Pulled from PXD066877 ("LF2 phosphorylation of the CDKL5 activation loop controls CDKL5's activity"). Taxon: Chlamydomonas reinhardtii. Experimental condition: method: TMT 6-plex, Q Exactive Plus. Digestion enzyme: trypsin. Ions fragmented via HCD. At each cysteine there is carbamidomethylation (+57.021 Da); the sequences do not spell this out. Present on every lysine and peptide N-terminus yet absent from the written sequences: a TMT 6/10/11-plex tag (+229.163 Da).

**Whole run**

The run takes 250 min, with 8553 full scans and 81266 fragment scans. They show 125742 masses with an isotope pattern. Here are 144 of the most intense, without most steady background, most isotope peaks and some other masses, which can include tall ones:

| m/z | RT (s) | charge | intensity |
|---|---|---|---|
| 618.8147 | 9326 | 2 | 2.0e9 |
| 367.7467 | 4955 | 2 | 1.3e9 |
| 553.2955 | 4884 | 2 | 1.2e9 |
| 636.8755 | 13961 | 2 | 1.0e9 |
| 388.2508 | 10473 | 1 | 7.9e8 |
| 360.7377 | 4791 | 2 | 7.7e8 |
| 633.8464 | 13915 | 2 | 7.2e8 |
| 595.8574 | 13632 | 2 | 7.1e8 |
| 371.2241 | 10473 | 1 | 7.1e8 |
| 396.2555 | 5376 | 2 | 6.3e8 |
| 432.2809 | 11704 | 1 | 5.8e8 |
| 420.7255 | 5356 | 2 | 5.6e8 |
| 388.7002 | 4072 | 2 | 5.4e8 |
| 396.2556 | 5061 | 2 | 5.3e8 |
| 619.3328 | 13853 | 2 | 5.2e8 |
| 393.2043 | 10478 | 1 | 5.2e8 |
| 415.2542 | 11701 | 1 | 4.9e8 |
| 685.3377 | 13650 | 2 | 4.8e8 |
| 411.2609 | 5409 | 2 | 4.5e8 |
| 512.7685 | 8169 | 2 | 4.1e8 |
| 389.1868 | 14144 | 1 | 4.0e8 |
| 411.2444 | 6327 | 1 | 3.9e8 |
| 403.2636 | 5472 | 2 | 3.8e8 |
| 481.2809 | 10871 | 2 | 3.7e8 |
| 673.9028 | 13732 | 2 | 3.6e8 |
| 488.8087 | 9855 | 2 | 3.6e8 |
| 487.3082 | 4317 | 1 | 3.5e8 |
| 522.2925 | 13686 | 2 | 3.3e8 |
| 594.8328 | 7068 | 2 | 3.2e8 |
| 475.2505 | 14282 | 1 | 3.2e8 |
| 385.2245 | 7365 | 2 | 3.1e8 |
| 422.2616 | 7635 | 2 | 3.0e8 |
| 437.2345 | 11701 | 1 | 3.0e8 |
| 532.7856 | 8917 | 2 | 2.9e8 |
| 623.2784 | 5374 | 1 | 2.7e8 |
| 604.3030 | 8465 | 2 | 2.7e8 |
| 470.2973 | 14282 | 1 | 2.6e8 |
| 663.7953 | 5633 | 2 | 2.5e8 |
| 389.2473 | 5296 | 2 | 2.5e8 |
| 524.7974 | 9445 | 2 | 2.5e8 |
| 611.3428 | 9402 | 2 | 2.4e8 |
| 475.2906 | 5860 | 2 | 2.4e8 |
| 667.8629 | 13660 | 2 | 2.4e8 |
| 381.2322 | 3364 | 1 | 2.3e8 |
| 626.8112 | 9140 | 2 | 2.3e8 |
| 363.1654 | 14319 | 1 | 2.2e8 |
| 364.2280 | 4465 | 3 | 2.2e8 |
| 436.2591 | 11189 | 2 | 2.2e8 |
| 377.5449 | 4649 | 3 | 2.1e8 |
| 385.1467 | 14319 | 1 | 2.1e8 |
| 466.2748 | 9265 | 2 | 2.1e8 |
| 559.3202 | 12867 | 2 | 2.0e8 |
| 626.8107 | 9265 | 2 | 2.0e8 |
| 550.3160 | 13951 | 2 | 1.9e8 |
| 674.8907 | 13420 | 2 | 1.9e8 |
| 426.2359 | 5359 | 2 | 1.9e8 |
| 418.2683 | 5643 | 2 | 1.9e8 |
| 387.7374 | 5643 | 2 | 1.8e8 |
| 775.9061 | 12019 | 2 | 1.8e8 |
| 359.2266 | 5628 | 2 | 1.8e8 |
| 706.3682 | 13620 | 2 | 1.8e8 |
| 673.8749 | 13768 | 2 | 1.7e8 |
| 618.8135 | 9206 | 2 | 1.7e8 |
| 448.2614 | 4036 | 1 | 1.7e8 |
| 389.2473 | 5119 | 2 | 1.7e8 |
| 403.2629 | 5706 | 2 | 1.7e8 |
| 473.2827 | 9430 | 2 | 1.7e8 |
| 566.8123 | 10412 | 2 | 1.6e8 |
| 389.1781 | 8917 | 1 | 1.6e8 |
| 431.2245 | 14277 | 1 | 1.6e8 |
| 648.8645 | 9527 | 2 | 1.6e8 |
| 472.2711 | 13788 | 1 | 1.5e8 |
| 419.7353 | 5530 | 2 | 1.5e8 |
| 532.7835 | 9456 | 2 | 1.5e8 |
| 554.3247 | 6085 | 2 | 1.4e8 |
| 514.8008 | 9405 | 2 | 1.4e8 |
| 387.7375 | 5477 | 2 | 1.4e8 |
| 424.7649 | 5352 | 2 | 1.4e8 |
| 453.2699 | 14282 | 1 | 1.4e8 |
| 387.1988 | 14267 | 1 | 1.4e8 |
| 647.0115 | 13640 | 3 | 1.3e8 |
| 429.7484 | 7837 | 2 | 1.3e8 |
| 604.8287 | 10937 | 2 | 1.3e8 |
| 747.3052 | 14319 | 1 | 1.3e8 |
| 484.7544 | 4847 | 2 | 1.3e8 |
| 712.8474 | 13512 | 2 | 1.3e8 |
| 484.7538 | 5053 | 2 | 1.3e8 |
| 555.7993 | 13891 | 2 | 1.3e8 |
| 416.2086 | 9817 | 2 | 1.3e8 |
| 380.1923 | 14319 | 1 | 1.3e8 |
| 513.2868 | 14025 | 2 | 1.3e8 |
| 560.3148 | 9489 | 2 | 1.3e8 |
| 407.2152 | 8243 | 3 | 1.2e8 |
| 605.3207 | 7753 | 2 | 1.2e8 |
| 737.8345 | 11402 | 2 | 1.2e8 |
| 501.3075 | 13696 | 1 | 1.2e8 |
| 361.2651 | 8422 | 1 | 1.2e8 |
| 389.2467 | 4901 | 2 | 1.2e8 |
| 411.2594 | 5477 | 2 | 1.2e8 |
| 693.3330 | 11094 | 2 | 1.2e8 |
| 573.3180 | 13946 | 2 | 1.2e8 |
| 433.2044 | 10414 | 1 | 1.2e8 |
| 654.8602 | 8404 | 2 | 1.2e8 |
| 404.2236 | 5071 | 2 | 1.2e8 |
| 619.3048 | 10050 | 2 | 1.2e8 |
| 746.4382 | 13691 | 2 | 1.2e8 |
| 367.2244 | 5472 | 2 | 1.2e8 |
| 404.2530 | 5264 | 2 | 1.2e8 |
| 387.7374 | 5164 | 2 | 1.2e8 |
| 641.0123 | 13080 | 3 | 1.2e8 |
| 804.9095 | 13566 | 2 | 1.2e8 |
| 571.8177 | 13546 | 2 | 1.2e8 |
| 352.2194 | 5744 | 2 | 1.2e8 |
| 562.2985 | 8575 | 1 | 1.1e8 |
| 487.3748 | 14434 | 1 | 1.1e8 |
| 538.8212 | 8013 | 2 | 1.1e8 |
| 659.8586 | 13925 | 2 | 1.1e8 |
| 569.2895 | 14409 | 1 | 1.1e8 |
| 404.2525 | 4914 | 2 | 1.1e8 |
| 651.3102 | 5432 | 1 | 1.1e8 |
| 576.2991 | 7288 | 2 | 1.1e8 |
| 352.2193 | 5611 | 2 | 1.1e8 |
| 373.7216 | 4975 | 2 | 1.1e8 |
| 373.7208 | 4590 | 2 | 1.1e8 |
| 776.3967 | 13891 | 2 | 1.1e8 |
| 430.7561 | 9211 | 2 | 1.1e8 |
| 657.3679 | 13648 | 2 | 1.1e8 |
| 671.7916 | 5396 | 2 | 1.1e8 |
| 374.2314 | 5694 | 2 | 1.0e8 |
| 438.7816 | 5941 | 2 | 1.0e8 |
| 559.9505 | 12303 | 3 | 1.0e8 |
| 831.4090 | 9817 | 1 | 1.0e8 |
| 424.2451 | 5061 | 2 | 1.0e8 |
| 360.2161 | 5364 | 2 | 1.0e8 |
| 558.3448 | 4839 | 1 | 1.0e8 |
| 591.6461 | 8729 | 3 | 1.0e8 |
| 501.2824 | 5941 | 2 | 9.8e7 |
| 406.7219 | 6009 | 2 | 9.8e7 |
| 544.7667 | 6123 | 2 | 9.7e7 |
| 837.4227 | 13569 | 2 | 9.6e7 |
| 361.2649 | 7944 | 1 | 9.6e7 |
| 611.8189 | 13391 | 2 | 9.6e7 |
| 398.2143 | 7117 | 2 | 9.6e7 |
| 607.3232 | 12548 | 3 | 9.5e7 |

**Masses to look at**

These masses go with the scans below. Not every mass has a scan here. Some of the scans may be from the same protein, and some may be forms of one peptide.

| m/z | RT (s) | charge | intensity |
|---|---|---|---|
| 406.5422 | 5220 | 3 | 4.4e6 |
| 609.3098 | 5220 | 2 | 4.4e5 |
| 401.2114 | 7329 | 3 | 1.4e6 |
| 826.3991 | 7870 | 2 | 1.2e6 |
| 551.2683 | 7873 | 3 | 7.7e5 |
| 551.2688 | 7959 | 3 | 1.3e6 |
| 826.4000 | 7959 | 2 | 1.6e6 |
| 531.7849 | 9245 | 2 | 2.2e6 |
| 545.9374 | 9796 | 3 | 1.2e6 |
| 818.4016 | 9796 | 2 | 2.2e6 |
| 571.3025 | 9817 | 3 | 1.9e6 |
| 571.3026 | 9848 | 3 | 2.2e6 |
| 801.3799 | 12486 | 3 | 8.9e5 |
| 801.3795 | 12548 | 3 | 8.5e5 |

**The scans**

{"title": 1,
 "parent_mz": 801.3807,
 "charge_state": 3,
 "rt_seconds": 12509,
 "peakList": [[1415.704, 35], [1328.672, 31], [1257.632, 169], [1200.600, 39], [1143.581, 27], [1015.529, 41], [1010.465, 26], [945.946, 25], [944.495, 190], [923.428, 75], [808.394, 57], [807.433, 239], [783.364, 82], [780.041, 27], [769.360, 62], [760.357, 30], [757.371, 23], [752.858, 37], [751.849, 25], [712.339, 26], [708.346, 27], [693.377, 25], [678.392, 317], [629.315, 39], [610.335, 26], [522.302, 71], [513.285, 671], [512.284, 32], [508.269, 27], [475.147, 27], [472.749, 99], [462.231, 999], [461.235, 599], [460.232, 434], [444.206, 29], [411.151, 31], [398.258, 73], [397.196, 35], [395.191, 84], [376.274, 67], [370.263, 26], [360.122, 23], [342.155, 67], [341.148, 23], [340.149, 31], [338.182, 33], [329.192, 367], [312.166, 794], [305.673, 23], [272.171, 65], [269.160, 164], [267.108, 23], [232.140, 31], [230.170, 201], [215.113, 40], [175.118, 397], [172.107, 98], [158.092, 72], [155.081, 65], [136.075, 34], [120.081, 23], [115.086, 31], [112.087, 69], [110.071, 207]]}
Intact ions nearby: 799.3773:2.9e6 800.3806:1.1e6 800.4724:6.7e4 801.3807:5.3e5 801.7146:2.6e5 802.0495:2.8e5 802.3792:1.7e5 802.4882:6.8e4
Best candidate: PADPM[+15.9949]DDSAGGGAAHEGVALYR - firm
Peak identities:
175.118  y1 +R
338.182  y2 +Y
522.302  y4 +AL
678.392  y6 +GV
807.433  y7 +E
944.495  y8 +H
472.749  y8++
1015.529  y9 +A
508.269  y9++
1143.581  y11 +GA
1200.600  y12 +G
1257.632  y13 +G
629.315  y13++
1328.672  y14 +A
1415.704  y15 +S
708.346  y15++
398.258  b2 +PA
513.285  b3 +D
610.335  b4 +P
757.371  b5 +M[+15.9949]
158.092  y1-NH3
693.377  b5-CH4SO
923.428  b7-CH4SO
1010.465  b8-CH4SO
370.263  a2
780.041  precursor-CH4SO+++
360.122  int. DPM[+15.9949]
475.147  int. DPM[+15.9949]D
110.071  imm H
112.087  imm R-NH3
136.075  imm Y
230.170  intact tag

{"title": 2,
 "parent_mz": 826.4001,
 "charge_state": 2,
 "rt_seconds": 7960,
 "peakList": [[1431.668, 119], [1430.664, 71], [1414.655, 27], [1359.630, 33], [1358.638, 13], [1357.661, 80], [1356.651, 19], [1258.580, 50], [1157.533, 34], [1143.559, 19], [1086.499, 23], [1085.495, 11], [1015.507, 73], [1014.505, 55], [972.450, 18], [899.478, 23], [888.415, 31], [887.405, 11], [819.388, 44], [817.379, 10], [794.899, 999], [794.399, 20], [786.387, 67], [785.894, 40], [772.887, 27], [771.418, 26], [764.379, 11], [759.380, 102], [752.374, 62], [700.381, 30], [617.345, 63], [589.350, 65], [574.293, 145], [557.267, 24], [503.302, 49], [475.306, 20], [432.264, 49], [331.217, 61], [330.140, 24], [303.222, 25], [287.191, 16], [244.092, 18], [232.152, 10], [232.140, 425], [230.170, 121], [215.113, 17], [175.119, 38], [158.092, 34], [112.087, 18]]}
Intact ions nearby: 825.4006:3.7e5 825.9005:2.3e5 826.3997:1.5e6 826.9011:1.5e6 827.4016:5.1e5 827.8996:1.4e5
Best candidate: TTANM[+15.9949]AQDQVDGR - firm
Peak identities:
175.119  y1 +R
232.140  y2 +G
574.293  y5 +QVD
817.379  y7 +QD
888.415  y8 +A
331.217  b1 +T
432.264  b2 +T
503.302  b3 +A
617.345  b4 +N
764.379  b5 +M[+15.9949]
158.092  y1-NH3
215.113  y2-NH3
330.140  y3-NH3
557.267  y5-NH3
1085.495  y10-CH4SO
700.381  b5-CH4SO
771.418  b6-CH4SO
899.478  b7-CH4SO
1014.505  b8-CH4SO
1356.651  b11-CH4SO
303.222  a1
475.306  a3
589.350  a4
794.399  precursor-CH4SO++
112.087  imm R-NH3
230.170  intact tag

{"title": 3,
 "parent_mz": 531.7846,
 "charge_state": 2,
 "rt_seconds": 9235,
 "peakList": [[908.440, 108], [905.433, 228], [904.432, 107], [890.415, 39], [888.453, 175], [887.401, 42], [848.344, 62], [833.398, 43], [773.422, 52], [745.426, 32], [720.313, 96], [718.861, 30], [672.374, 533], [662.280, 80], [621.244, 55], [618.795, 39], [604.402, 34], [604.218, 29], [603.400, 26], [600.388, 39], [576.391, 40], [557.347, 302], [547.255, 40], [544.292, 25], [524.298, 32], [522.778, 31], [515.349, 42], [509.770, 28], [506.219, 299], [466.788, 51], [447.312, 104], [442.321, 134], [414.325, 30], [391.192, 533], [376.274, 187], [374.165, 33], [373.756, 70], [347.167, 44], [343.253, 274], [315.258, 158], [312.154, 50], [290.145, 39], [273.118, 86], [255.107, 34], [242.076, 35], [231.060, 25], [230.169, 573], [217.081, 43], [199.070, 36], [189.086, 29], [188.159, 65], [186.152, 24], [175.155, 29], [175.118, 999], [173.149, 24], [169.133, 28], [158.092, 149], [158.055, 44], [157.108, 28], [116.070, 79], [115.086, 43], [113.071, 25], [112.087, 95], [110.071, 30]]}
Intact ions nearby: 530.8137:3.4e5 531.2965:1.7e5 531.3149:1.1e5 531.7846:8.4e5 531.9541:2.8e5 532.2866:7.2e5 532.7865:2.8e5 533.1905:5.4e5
Best candidate: LVDDTDR - firm
Peak identities:
175.118  y1 +R
290.145  y2 +D
391.192  y3 +T
506.219  y4 +D
621.244  y5 +D
720.313  y6 +V
343.253  b1 +L
442.321  b2 +V
557.347  b3 +D
672.374  b4 +D
773.422  b5 +T
888.453  b6 +D
157.108  y1-H2O
158.092  y1-NH3
273.118  y2-NH3
374.165  y3-NH3
604.218  y5-NH3
315.258  a1
414.325  a2
745.426  a5
522.778  precursor-H2O++
189.086  int. DT-CO
199.070  int. DT-H2O
217.081  int. DT
231.060  int. DD
112.087  imm R-NH3
230.169  intact tag

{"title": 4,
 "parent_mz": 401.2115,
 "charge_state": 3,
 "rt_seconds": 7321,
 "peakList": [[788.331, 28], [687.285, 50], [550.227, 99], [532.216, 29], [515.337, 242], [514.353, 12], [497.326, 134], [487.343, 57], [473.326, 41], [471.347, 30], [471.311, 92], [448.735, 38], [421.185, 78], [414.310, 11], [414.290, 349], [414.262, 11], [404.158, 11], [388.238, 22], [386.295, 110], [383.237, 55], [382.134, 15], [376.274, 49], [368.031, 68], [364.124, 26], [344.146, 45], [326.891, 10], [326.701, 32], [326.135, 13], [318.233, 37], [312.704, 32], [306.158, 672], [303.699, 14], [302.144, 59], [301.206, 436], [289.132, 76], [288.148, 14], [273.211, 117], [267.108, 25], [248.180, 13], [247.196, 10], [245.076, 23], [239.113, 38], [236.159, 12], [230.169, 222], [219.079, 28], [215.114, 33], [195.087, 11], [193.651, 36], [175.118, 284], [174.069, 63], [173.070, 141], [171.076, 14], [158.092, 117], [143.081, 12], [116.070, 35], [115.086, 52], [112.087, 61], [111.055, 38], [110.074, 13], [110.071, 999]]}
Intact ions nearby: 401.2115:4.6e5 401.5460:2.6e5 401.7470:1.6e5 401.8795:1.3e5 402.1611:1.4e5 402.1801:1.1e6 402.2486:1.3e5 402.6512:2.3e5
Best candidate: AITHEDMR - firm
Peak identities:
175.118  y1 +R
306.158  y2 +M
421.185  y3 +D
550.227  y4 +E
687.285  y5 +H
344.146  y5++
788.331  y6 +T
301.206  b1 +A
414.290  b2 +I
515.337  b3 +T
326.701  b4++ +H
448.735  b6++ +ED
158.092  y1-NH3
288.148  y2-H2O
289.132  y2-NH3
404.158  y3-NH3
532.216  y4-H2O
497.326  b3-H2O
273.211  a1
386.295  a2
487.343  a3
239.113  int. TH
245.076  int. ED
267.108  int. HE
364.124  int. HED-H2O
382.134  int. HED
110.071  imm H
112.087  imm R-NH3
230.169  intact tag

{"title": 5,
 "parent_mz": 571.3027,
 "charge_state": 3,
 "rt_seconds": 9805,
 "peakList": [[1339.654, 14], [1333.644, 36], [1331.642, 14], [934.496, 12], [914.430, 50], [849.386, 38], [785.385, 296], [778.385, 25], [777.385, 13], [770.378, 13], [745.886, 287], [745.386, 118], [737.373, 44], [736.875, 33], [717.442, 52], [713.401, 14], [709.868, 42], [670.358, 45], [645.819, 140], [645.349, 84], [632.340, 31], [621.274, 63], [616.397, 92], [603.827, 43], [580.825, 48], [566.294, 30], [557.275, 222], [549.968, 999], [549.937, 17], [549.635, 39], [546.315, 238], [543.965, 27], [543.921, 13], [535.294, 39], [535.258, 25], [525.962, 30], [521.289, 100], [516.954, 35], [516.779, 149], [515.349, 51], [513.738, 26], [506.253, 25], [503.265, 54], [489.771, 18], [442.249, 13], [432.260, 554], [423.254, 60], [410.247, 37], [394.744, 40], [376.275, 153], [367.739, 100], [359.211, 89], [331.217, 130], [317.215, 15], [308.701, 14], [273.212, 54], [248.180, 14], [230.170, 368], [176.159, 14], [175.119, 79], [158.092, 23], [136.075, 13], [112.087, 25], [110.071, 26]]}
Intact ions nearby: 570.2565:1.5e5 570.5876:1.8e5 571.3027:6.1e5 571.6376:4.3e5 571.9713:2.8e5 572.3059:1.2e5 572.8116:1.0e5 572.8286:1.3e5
Best candidate: EM[+15.9949]DLDETTRK - firm
Peak identities:
376.275  y1 +K
317.215  y3++ +TR
367.739  y4++ +T
432.260  y5++ +E
489.771  y6++ +D
546.315  y7++ +L
603.827  y8++ +D
359.211  b1 +E
621.274  b3 +M[+15.9949]D
849.386  b5 +LD
515.349  y2-NH3
616.397  y3-NH3
308.701  y3-NH3++
717.442  y4-NH3
423.254  y5-H2O++
442.249  b2-CH4SO
557.275  b3-CH4SO
670.358  b4-CH4SO
785.385  b5-CH4SO
914.430  b6-CH4SO
331.217  a1
549.968  precursor-CH4SO+++
112.087  imm R-NH3
230.170  intact tag

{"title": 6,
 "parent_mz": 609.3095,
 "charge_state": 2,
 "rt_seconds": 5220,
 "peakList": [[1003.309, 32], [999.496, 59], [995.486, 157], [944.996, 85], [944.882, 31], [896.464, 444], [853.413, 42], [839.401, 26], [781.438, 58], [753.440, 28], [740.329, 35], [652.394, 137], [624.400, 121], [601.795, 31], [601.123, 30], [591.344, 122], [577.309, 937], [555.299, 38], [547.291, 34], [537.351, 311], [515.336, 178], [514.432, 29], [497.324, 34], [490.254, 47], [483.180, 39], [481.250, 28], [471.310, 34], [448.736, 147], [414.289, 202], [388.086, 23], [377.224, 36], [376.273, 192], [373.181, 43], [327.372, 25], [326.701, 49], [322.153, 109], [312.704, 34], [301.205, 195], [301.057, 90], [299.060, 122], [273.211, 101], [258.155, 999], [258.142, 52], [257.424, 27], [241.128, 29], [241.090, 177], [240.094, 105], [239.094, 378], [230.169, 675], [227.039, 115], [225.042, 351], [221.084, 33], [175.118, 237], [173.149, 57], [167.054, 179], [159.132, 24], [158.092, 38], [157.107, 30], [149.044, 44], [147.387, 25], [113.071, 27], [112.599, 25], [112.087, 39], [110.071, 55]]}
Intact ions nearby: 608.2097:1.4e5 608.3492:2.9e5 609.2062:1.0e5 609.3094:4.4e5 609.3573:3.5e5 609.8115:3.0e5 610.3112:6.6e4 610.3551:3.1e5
Compared with scan 4, the neutral mass is about 15.99 Da heavier. Shared peaks include scan 4's b1, b2, b3, b4++, b6++ and y1. Shifted by that mass: that scan's y2 to 322.153.
Best candidate: AITHEDM[+15.9949]R - firm
Peak identities:
175.118  y1 +R
322.153  y2 +M[+15.9949]
301.205  b1 +A
414.289  b2 +I
515.336  b3 +T
652.394  b4 +H
326.701  b4++
781.438  b5 +E
896.464  b6 +D
448.736  b6++
157.107  y1-H2O
158.092  y1-NH3
258.155  y2-CH4SO
373.181  y3-CH4SO
740.329  y6-CH4SO
853.413  y7-CH4SO
497.324  b3-H2O
273.211  a1
624.400  a4
753.440  a5
577.309  precursor-CH4SO++
483.180  int. THED
110.071  imm H
112.087  imm R-NH3
230.169  intact tag

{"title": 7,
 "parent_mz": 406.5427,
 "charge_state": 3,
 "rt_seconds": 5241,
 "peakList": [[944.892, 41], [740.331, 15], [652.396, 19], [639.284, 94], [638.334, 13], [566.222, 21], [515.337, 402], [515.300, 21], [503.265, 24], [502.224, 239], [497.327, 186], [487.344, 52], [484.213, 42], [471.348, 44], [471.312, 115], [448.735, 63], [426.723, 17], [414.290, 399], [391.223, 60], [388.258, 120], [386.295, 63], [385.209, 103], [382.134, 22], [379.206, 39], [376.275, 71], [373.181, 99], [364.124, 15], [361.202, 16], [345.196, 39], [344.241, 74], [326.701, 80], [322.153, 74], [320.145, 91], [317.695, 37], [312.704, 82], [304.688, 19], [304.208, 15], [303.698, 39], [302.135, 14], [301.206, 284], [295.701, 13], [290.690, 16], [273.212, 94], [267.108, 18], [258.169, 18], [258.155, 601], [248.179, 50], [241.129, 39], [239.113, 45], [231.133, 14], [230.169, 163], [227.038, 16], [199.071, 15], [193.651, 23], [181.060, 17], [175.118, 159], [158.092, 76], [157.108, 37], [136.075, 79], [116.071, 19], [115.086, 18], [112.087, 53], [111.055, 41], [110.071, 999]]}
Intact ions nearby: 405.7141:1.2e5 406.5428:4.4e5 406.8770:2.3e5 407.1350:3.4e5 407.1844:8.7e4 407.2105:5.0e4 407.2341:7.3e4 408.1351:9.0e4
The same neutral mass as scan 6, at another charge and at about the same time. The peaks in common include scan 6's b1, b2, b3, b4, b4++, b6++, y1 and y2.
Best candidate: AITHEDM[+15.9949]R - firm
Peak identities:
175.118  y1 +R
322.153  y2 +M[+15.9949]
566.222  y4 +ED
301.206  b1 +A
414.290  b2 +I
515.337  b3 +T
652.396  b4 +H
326.701  b4++
391.223  b5++ +E
448.735  b6++ +D
157.108  y1-H2O
158.092  y1-NH3
258.155  y2-CH4SO
373.181  y3-CH4SO
502.224  y4-CH4SO
639.284  y5-CH4SO
740.331  y6-CH4SO
497.327  b3-H2O
317.695  b4-H2O++
273.212  a1
386.295  a2
487.344  a3
385.209  precursor-CH4SO+++
239.113  int. TH
267.108  int. HE
364.124  int. HED-H2O
382.134  int. HED
110.071  imm H
112.087  imm R-NH3
230.169  intact tag

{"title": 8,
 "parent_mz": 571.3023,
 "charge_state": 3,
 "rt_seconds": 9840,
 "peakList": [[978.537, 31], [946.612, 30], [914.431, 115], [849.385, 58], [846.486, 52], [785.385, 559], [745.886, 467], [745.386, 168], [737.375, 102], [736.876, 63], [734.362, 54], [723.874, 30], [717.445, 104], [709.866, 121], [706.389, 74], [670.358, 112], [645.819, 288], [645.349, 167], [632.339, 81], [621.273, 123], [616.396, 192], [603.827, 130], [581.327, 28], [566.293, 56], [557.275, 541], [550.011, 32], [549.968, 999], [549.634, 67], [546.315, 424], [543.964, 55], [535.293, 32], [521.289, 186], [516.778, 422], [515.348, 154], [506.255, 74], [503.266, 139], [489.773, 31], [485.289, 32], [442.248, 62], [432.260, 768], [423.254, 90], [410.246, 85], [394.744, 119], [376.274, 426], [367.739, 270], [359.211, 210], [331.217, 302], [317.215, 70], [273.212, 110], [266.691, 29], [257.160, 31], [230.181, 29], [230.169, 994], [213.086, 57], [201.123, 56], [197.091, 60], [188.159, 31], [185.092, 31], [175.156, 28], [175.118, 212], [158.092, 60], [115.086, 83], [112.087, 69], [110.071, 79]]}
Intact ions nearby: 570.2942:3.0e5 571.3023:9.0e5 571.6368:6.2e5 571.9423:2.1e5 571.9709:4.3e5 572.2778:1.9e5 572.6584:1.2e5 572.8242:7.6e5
The same precursor as scan 5. Shared peaks include scan 5's b5, y1, y3++, y4++, y5++, y6++, y7++ and y8++.
Best candidate: EM[+15.9949]DLDETTRK - firm
Peak identities:
376.274  y1 +K
266.691  y2++ +R
317.215  y3++ +T
367.739  y4++ +T
432.260  y5++ +E
978.537  y6 +D
489.773  y6++
546.315  y7++ +L
603.827  y8++ +D
359.211  b1 +E
621.273  b3 +M[+15.9949]D
734.362  b4 +L
849.385  b5 +D
515.348  y2-NH3
616.396  y3-NH3
717.445  y4-NH3
846.486  y5-NH3
423.254  y5-H2O++
442.248  b2-CH4SO
557.275  b3-CH4SO
670.358  b4-CH4SO
785.385  b5-CH4SO
914.431  b6-CH4SO
331.217  a1
549.968  precursor-CH4SO+++
112.087  imm R-NH3
230.169  intact tag

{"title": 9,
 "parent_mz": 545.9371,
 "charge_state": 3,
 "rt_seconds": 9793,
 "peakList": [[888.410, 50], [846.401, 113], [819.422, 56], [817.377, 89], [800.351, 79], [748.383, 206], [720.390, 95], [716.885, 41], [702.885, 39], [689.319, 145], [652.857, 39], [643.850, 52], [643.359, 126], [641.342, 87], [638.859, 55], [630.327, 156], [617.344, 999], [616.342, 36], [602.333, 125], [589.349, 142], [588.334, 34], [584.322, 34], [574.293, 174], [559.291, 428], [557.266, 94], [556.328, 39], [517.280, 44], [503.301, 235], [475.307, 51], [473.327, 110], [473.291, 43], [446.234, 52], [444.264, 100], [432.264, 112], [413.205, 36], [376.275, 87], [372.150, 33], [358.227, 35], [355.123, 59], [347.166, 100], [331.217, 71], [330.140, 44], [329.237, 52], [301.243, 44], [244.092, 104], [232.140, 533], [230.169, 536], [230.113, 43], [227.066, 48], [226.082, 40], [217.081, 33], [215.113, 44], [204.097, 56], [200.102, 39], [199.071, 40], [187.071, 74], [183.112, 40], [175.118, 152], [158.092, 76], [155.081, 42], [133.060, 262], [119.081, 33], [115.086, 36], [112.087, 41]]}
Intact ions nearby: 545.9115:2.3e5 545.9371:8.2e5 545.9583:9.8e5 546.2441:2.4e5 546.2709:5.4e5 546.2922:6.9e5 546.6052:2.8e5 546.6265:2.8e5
Against scan 2, the neutral mass is about 16.00 Da lighter. Recurring here: that scan's b2, b3, b4, y1, y2, y5, y7 and y8. Shifted by that mass: that scan's b5 to 748.383.
Best candidate: TTANMAQDQVDGR - firm
Peak identities:
175.118  y1 +R
232.140  y2 +G
347.166  y3 +D
446.234  y4 +V
574.293  y5 +Q
689.319  y6 +D
817.377  y7 +Q
888.410  y8 +A
331.217  b1 +T
432.264  b2 +T
503.301  b3 +A
617.344  b4 +N
748.383  b5 +M
819.422  b6 +A
158.092  y1-NH3
215.113  y2-NH3
330.140  y3-NH3
557.266  y5-NH3
800.351  y7-NH3
475.307  a3
589.349  a4
720.390  a5
200.102  int. AQ
244.092  int. QD
372.150  int. QDQ
112.087  imm R-NH3
230.169  intact tag

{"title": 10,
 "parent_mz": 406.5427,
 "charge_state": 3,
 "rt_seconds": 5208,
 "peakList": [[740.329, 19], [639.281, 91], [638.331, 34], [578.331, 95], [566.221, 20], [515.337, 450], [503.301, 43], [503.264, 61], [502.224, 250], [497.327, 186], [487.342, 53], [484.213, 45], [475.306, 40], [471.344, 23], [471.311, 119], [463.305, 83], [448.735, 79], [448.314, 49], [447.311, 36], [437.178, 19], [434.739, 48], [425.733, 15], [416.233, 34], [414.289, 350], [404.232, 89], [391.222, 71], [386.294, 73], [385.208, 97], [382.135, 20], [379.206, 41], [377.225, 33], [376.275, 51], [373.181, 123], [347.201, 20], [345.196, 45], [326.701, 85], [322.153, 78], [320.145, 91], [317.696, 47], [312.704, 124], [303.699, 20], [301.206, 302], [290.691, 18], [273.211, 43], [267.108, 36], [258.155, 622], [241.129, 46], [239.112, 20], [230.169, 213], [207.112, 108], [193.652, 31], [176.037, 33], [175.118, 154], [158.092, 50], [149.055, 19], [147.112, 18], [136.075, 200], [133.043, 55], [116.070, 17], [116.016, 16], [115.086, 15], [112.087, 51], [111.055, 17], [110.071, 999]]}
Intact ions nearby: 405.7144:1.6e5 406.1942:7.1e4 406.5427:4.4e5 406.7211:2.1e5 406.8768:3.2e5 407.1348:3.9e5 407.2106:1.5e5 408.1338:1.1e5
Same precursor as scan 7. Recurring here: that scan's b2, b3, b4++, b5++, b6++, y1, y2 and y4.
Best candidate: AITHEDM[+15.9949]R - firm
Peak identities:
175.118  y1 +R
322.153  y2 +M[+15.9949]
437.178  y3 +D
566.221  y4 +E
301.206  b1 +A
414.289  b2 +I
515.337  b3 +T
326.701  b4++ +H
391.222  b5++ +E
448.735  b6++ +D
158.092  y1-NH3
258.155  y2-CH4SO
373.181  y3-CH4SO
502.224  y4-CH4SO
639.281  y5-CH4SO
740.329  y6-CH4SO
497.327  b3-H2O
317.696  b4-H2O++
273.211  a1
386.294  a2
487.342  a3
385.208  precursor-CH4SO+++
239.112  int. TH
267.108  int. HE
382.135  int. HED
110.071  imm H
112.087  imm R-NH3
230.169  intact tag

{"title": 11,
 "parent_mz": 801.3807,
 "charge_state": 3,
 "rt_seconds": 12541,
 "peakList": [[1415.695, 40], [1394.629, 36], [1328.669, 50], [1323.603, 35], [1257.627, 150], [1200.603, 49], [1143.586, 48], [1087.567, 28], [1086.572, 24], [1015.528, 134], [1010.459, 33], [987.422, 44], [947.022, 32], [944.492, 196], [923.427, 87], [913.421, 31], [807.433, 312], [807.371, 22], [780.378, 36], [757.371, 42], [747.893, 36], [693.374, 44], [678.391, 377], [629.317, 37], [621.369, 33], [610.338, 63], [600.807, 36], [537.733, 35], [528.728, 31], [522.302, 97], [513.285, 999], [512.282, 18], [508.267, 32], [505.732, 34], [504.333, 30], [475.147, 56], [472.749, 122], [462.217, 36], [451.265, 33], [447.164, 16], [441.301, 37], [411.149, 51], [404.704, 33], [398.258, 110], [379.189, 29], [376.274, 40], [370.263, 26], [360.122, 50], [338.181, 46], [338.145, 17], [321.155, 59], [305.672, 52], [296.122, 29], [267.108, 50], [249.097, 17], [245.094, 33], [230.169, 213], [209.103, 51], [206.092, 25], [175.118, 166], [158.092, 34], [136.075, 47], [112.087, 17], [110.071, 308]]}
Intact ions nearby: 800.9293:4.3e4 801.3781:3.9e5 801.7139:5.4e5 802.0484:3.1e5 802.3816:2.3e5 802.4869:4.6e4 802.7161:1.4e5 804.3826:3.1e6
The same precursor as scan 1. The peaks in common include scan 1's y9, y9++, y11, y12, y13, y13++, y14 and y15.
Best candidate: PADPM[+15.9949]DDSAGGGAAHEGVALYR - firm
Peak identities:
175.118  y1 +R
338.181  y2 +Y
451.265  y3 +L
522.302  y4 +A
621.369  y5 +V
678.391  y6 +G
807.433  y7 +E
944.492  y8 +H
472.749  y8++
1015.528  y9 +A
508.267  y9++
1086.572  y10 +A
1143.586  y11 +G
1200.603  y12 +G
600.807  y12++
1257.627  y13 +G
629.317  y13++
1328.669  y14 +A
1415.695  y15 +S
398.258  b2 +PA
513.285  b3 +D
610.338  b4 +P
757.371  b5 +M[+15.9949]
987.422  b7 +DD
158.092  y1-NH3
321.155  y2-NH3
693.374  b5-CH4SO
923.427  b7-CH4SO
1010.459  b8-CH4SO
1323.603  b13-CH4SO
1394.629  b14-CH4SO
370.263  a2
209.103  int. AH
245.094  int. PM[+15.9949]
249.097  int. HE-H2O
267.108  int. HE
338.145  int. AHE
360.122  int. DPM[+15.9949]
475.147  int. DPM[+15.9949]D
110.071  imm H
112.087  imm R-NH3
136.075  imm Y
230.169  intact tag
1087.567  y10 isotope

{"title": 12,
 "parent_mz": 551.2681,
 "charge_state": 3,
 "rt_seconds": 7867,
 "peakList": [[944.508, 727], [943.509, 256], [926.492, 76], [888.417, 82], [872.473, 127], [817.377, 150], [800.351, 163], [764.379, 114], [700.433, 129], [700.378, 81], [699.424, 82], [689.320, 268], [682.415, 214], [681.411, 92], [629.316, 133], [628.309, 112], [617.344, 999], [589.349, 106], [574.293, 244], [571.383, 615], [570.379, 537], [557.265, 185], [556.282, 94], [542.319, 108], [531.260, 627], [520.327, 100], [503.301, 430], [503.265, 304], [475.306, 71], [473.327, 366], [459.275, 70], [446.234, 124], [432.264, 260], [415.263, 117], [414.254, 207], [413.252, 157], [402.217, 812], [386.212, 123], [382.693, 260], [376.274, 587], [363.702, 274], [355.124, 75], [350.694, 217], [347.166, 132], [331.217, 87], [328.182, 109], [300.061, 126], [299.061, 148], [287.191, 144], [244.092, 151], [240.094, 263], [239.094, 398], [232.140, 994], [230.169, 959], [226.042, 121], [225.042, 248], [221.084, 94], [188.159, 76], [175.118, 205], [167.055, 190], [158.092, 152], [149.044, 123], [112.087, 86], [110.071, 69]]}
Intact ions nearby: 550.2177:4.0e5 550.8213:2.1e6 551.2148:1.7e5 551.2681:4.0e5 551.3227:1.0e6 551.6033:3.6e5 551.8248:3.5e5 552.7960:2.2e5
The same neutral mass as scan 2, at another charge, but 2 min earlier. Recurring here: that scan's b3, b4, b5, y1, y2, y5, y7 and y8.
Best candidate: TTANM[+15.9949]AQDQVDGR - firm
Peak identities:
175.118  y1 +R
232.140  y2 +G
347.166  y3 +D
446.234  y4 +V
574.293  y5 +Q
689.320  y6 +D
817.377  y7 +Q
888.417  y8 +A
331.217  b1 +T
432.264  b2 +T
503.301  b3 +A
617.344  b4 +N
764.379  b5 +M[+15.9949]
158.092  y1-NH3
556.282  y5-H2O
557.265  y5-NH3
800.351  y7-NH3
414.254  b2-H2O
700.378  b5-CH4SO
475.306  a3
589.349  a4
112.087  imm R-NH3
230.169  intact tag

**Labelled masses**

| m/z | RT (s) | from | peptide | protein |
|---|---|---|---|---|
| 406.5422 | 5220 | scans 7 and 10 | AITHEDM[+15.9949]R | AAA+ ATPase domain-containing protein (A0A2K3CUR8) |
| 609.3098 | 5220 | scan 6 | AITHEDM[+15.9949]R | AAA+ ATPase domain-containing protein (A0A2K3CUR8) |
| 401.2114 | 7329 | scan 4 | AITHEDMR | AAA+ ATPase domain-containing protein (A0A2K3CUR8) |
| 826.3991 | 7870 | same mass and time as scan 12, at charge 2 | TTANM[+15.9949]AQDQVDGR | AAA+ ATPase domain-containing protein (A0A2K3CUR8) |
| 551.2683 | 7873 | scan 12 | TTANM[+15.9949]AQDQVDGR | AAA+ ATPase domain-containing protein (A0A2K3CUR8) |
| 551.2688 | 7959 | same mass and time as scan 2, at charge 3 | TTANM[+15.9949]AQDQVDGR | AAA+ ATPase domain-containing protein (A0A2K3CUR8) |
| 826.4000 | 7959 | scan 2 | TTANM[+15.9949]AQDQVDGR | AAA+ ATPase domain-containing protein (A0A2K3CUR8) |
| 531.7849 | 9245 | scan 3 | LVDDTDR | AAA+ ATPase domain-containing protein (A0A2K3CUR8) |
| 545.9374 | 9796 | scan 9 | TTANMAQDQVDGR | AAA+ ATPase domain-containing protein (A0A2K3CUR8) |
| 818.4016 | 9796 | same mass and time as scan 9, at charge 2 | TTANMAQDQVDGR | AAA+ ATPase domain-containing protein (A0A2K3CUR8) |
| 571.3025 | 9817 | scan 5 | EM[+15.9949]DLDETTRK | AAA+ ATPase domain-containing protein (A0A2K3CUR8) |
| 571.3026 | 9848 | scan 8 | EM[+15.9949]DLDETTRK | AAA+ ATPase domain-containing protein (A0A2K3CUR8) |
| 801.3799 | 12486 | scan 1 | PADPM[+15.9949]DDSAGGGAAHEGVALYR | AAA+ ATPase domain-containing protein (A0A2K3CUR8) |
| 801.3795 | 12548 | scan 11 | PADPM[+15.9949]DDSAGGGAAHEGVALYR | AAA+ ATPase domain-containing protein (A0A2K3CUR8) |

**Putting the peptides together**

- Scans 1, 2, 3, 4, 5, 6, 7, 8, 9, 10, 11 and 12: 5 peptides of AAA+ ATPase domain-containing protein (CHLRE_16g685450v5, A0A2K3CUR8). These scans cover residues 2166-2178, 2355-2376, 2391-2397, 2434-2441 and 2692-2701 of its 4209 residues.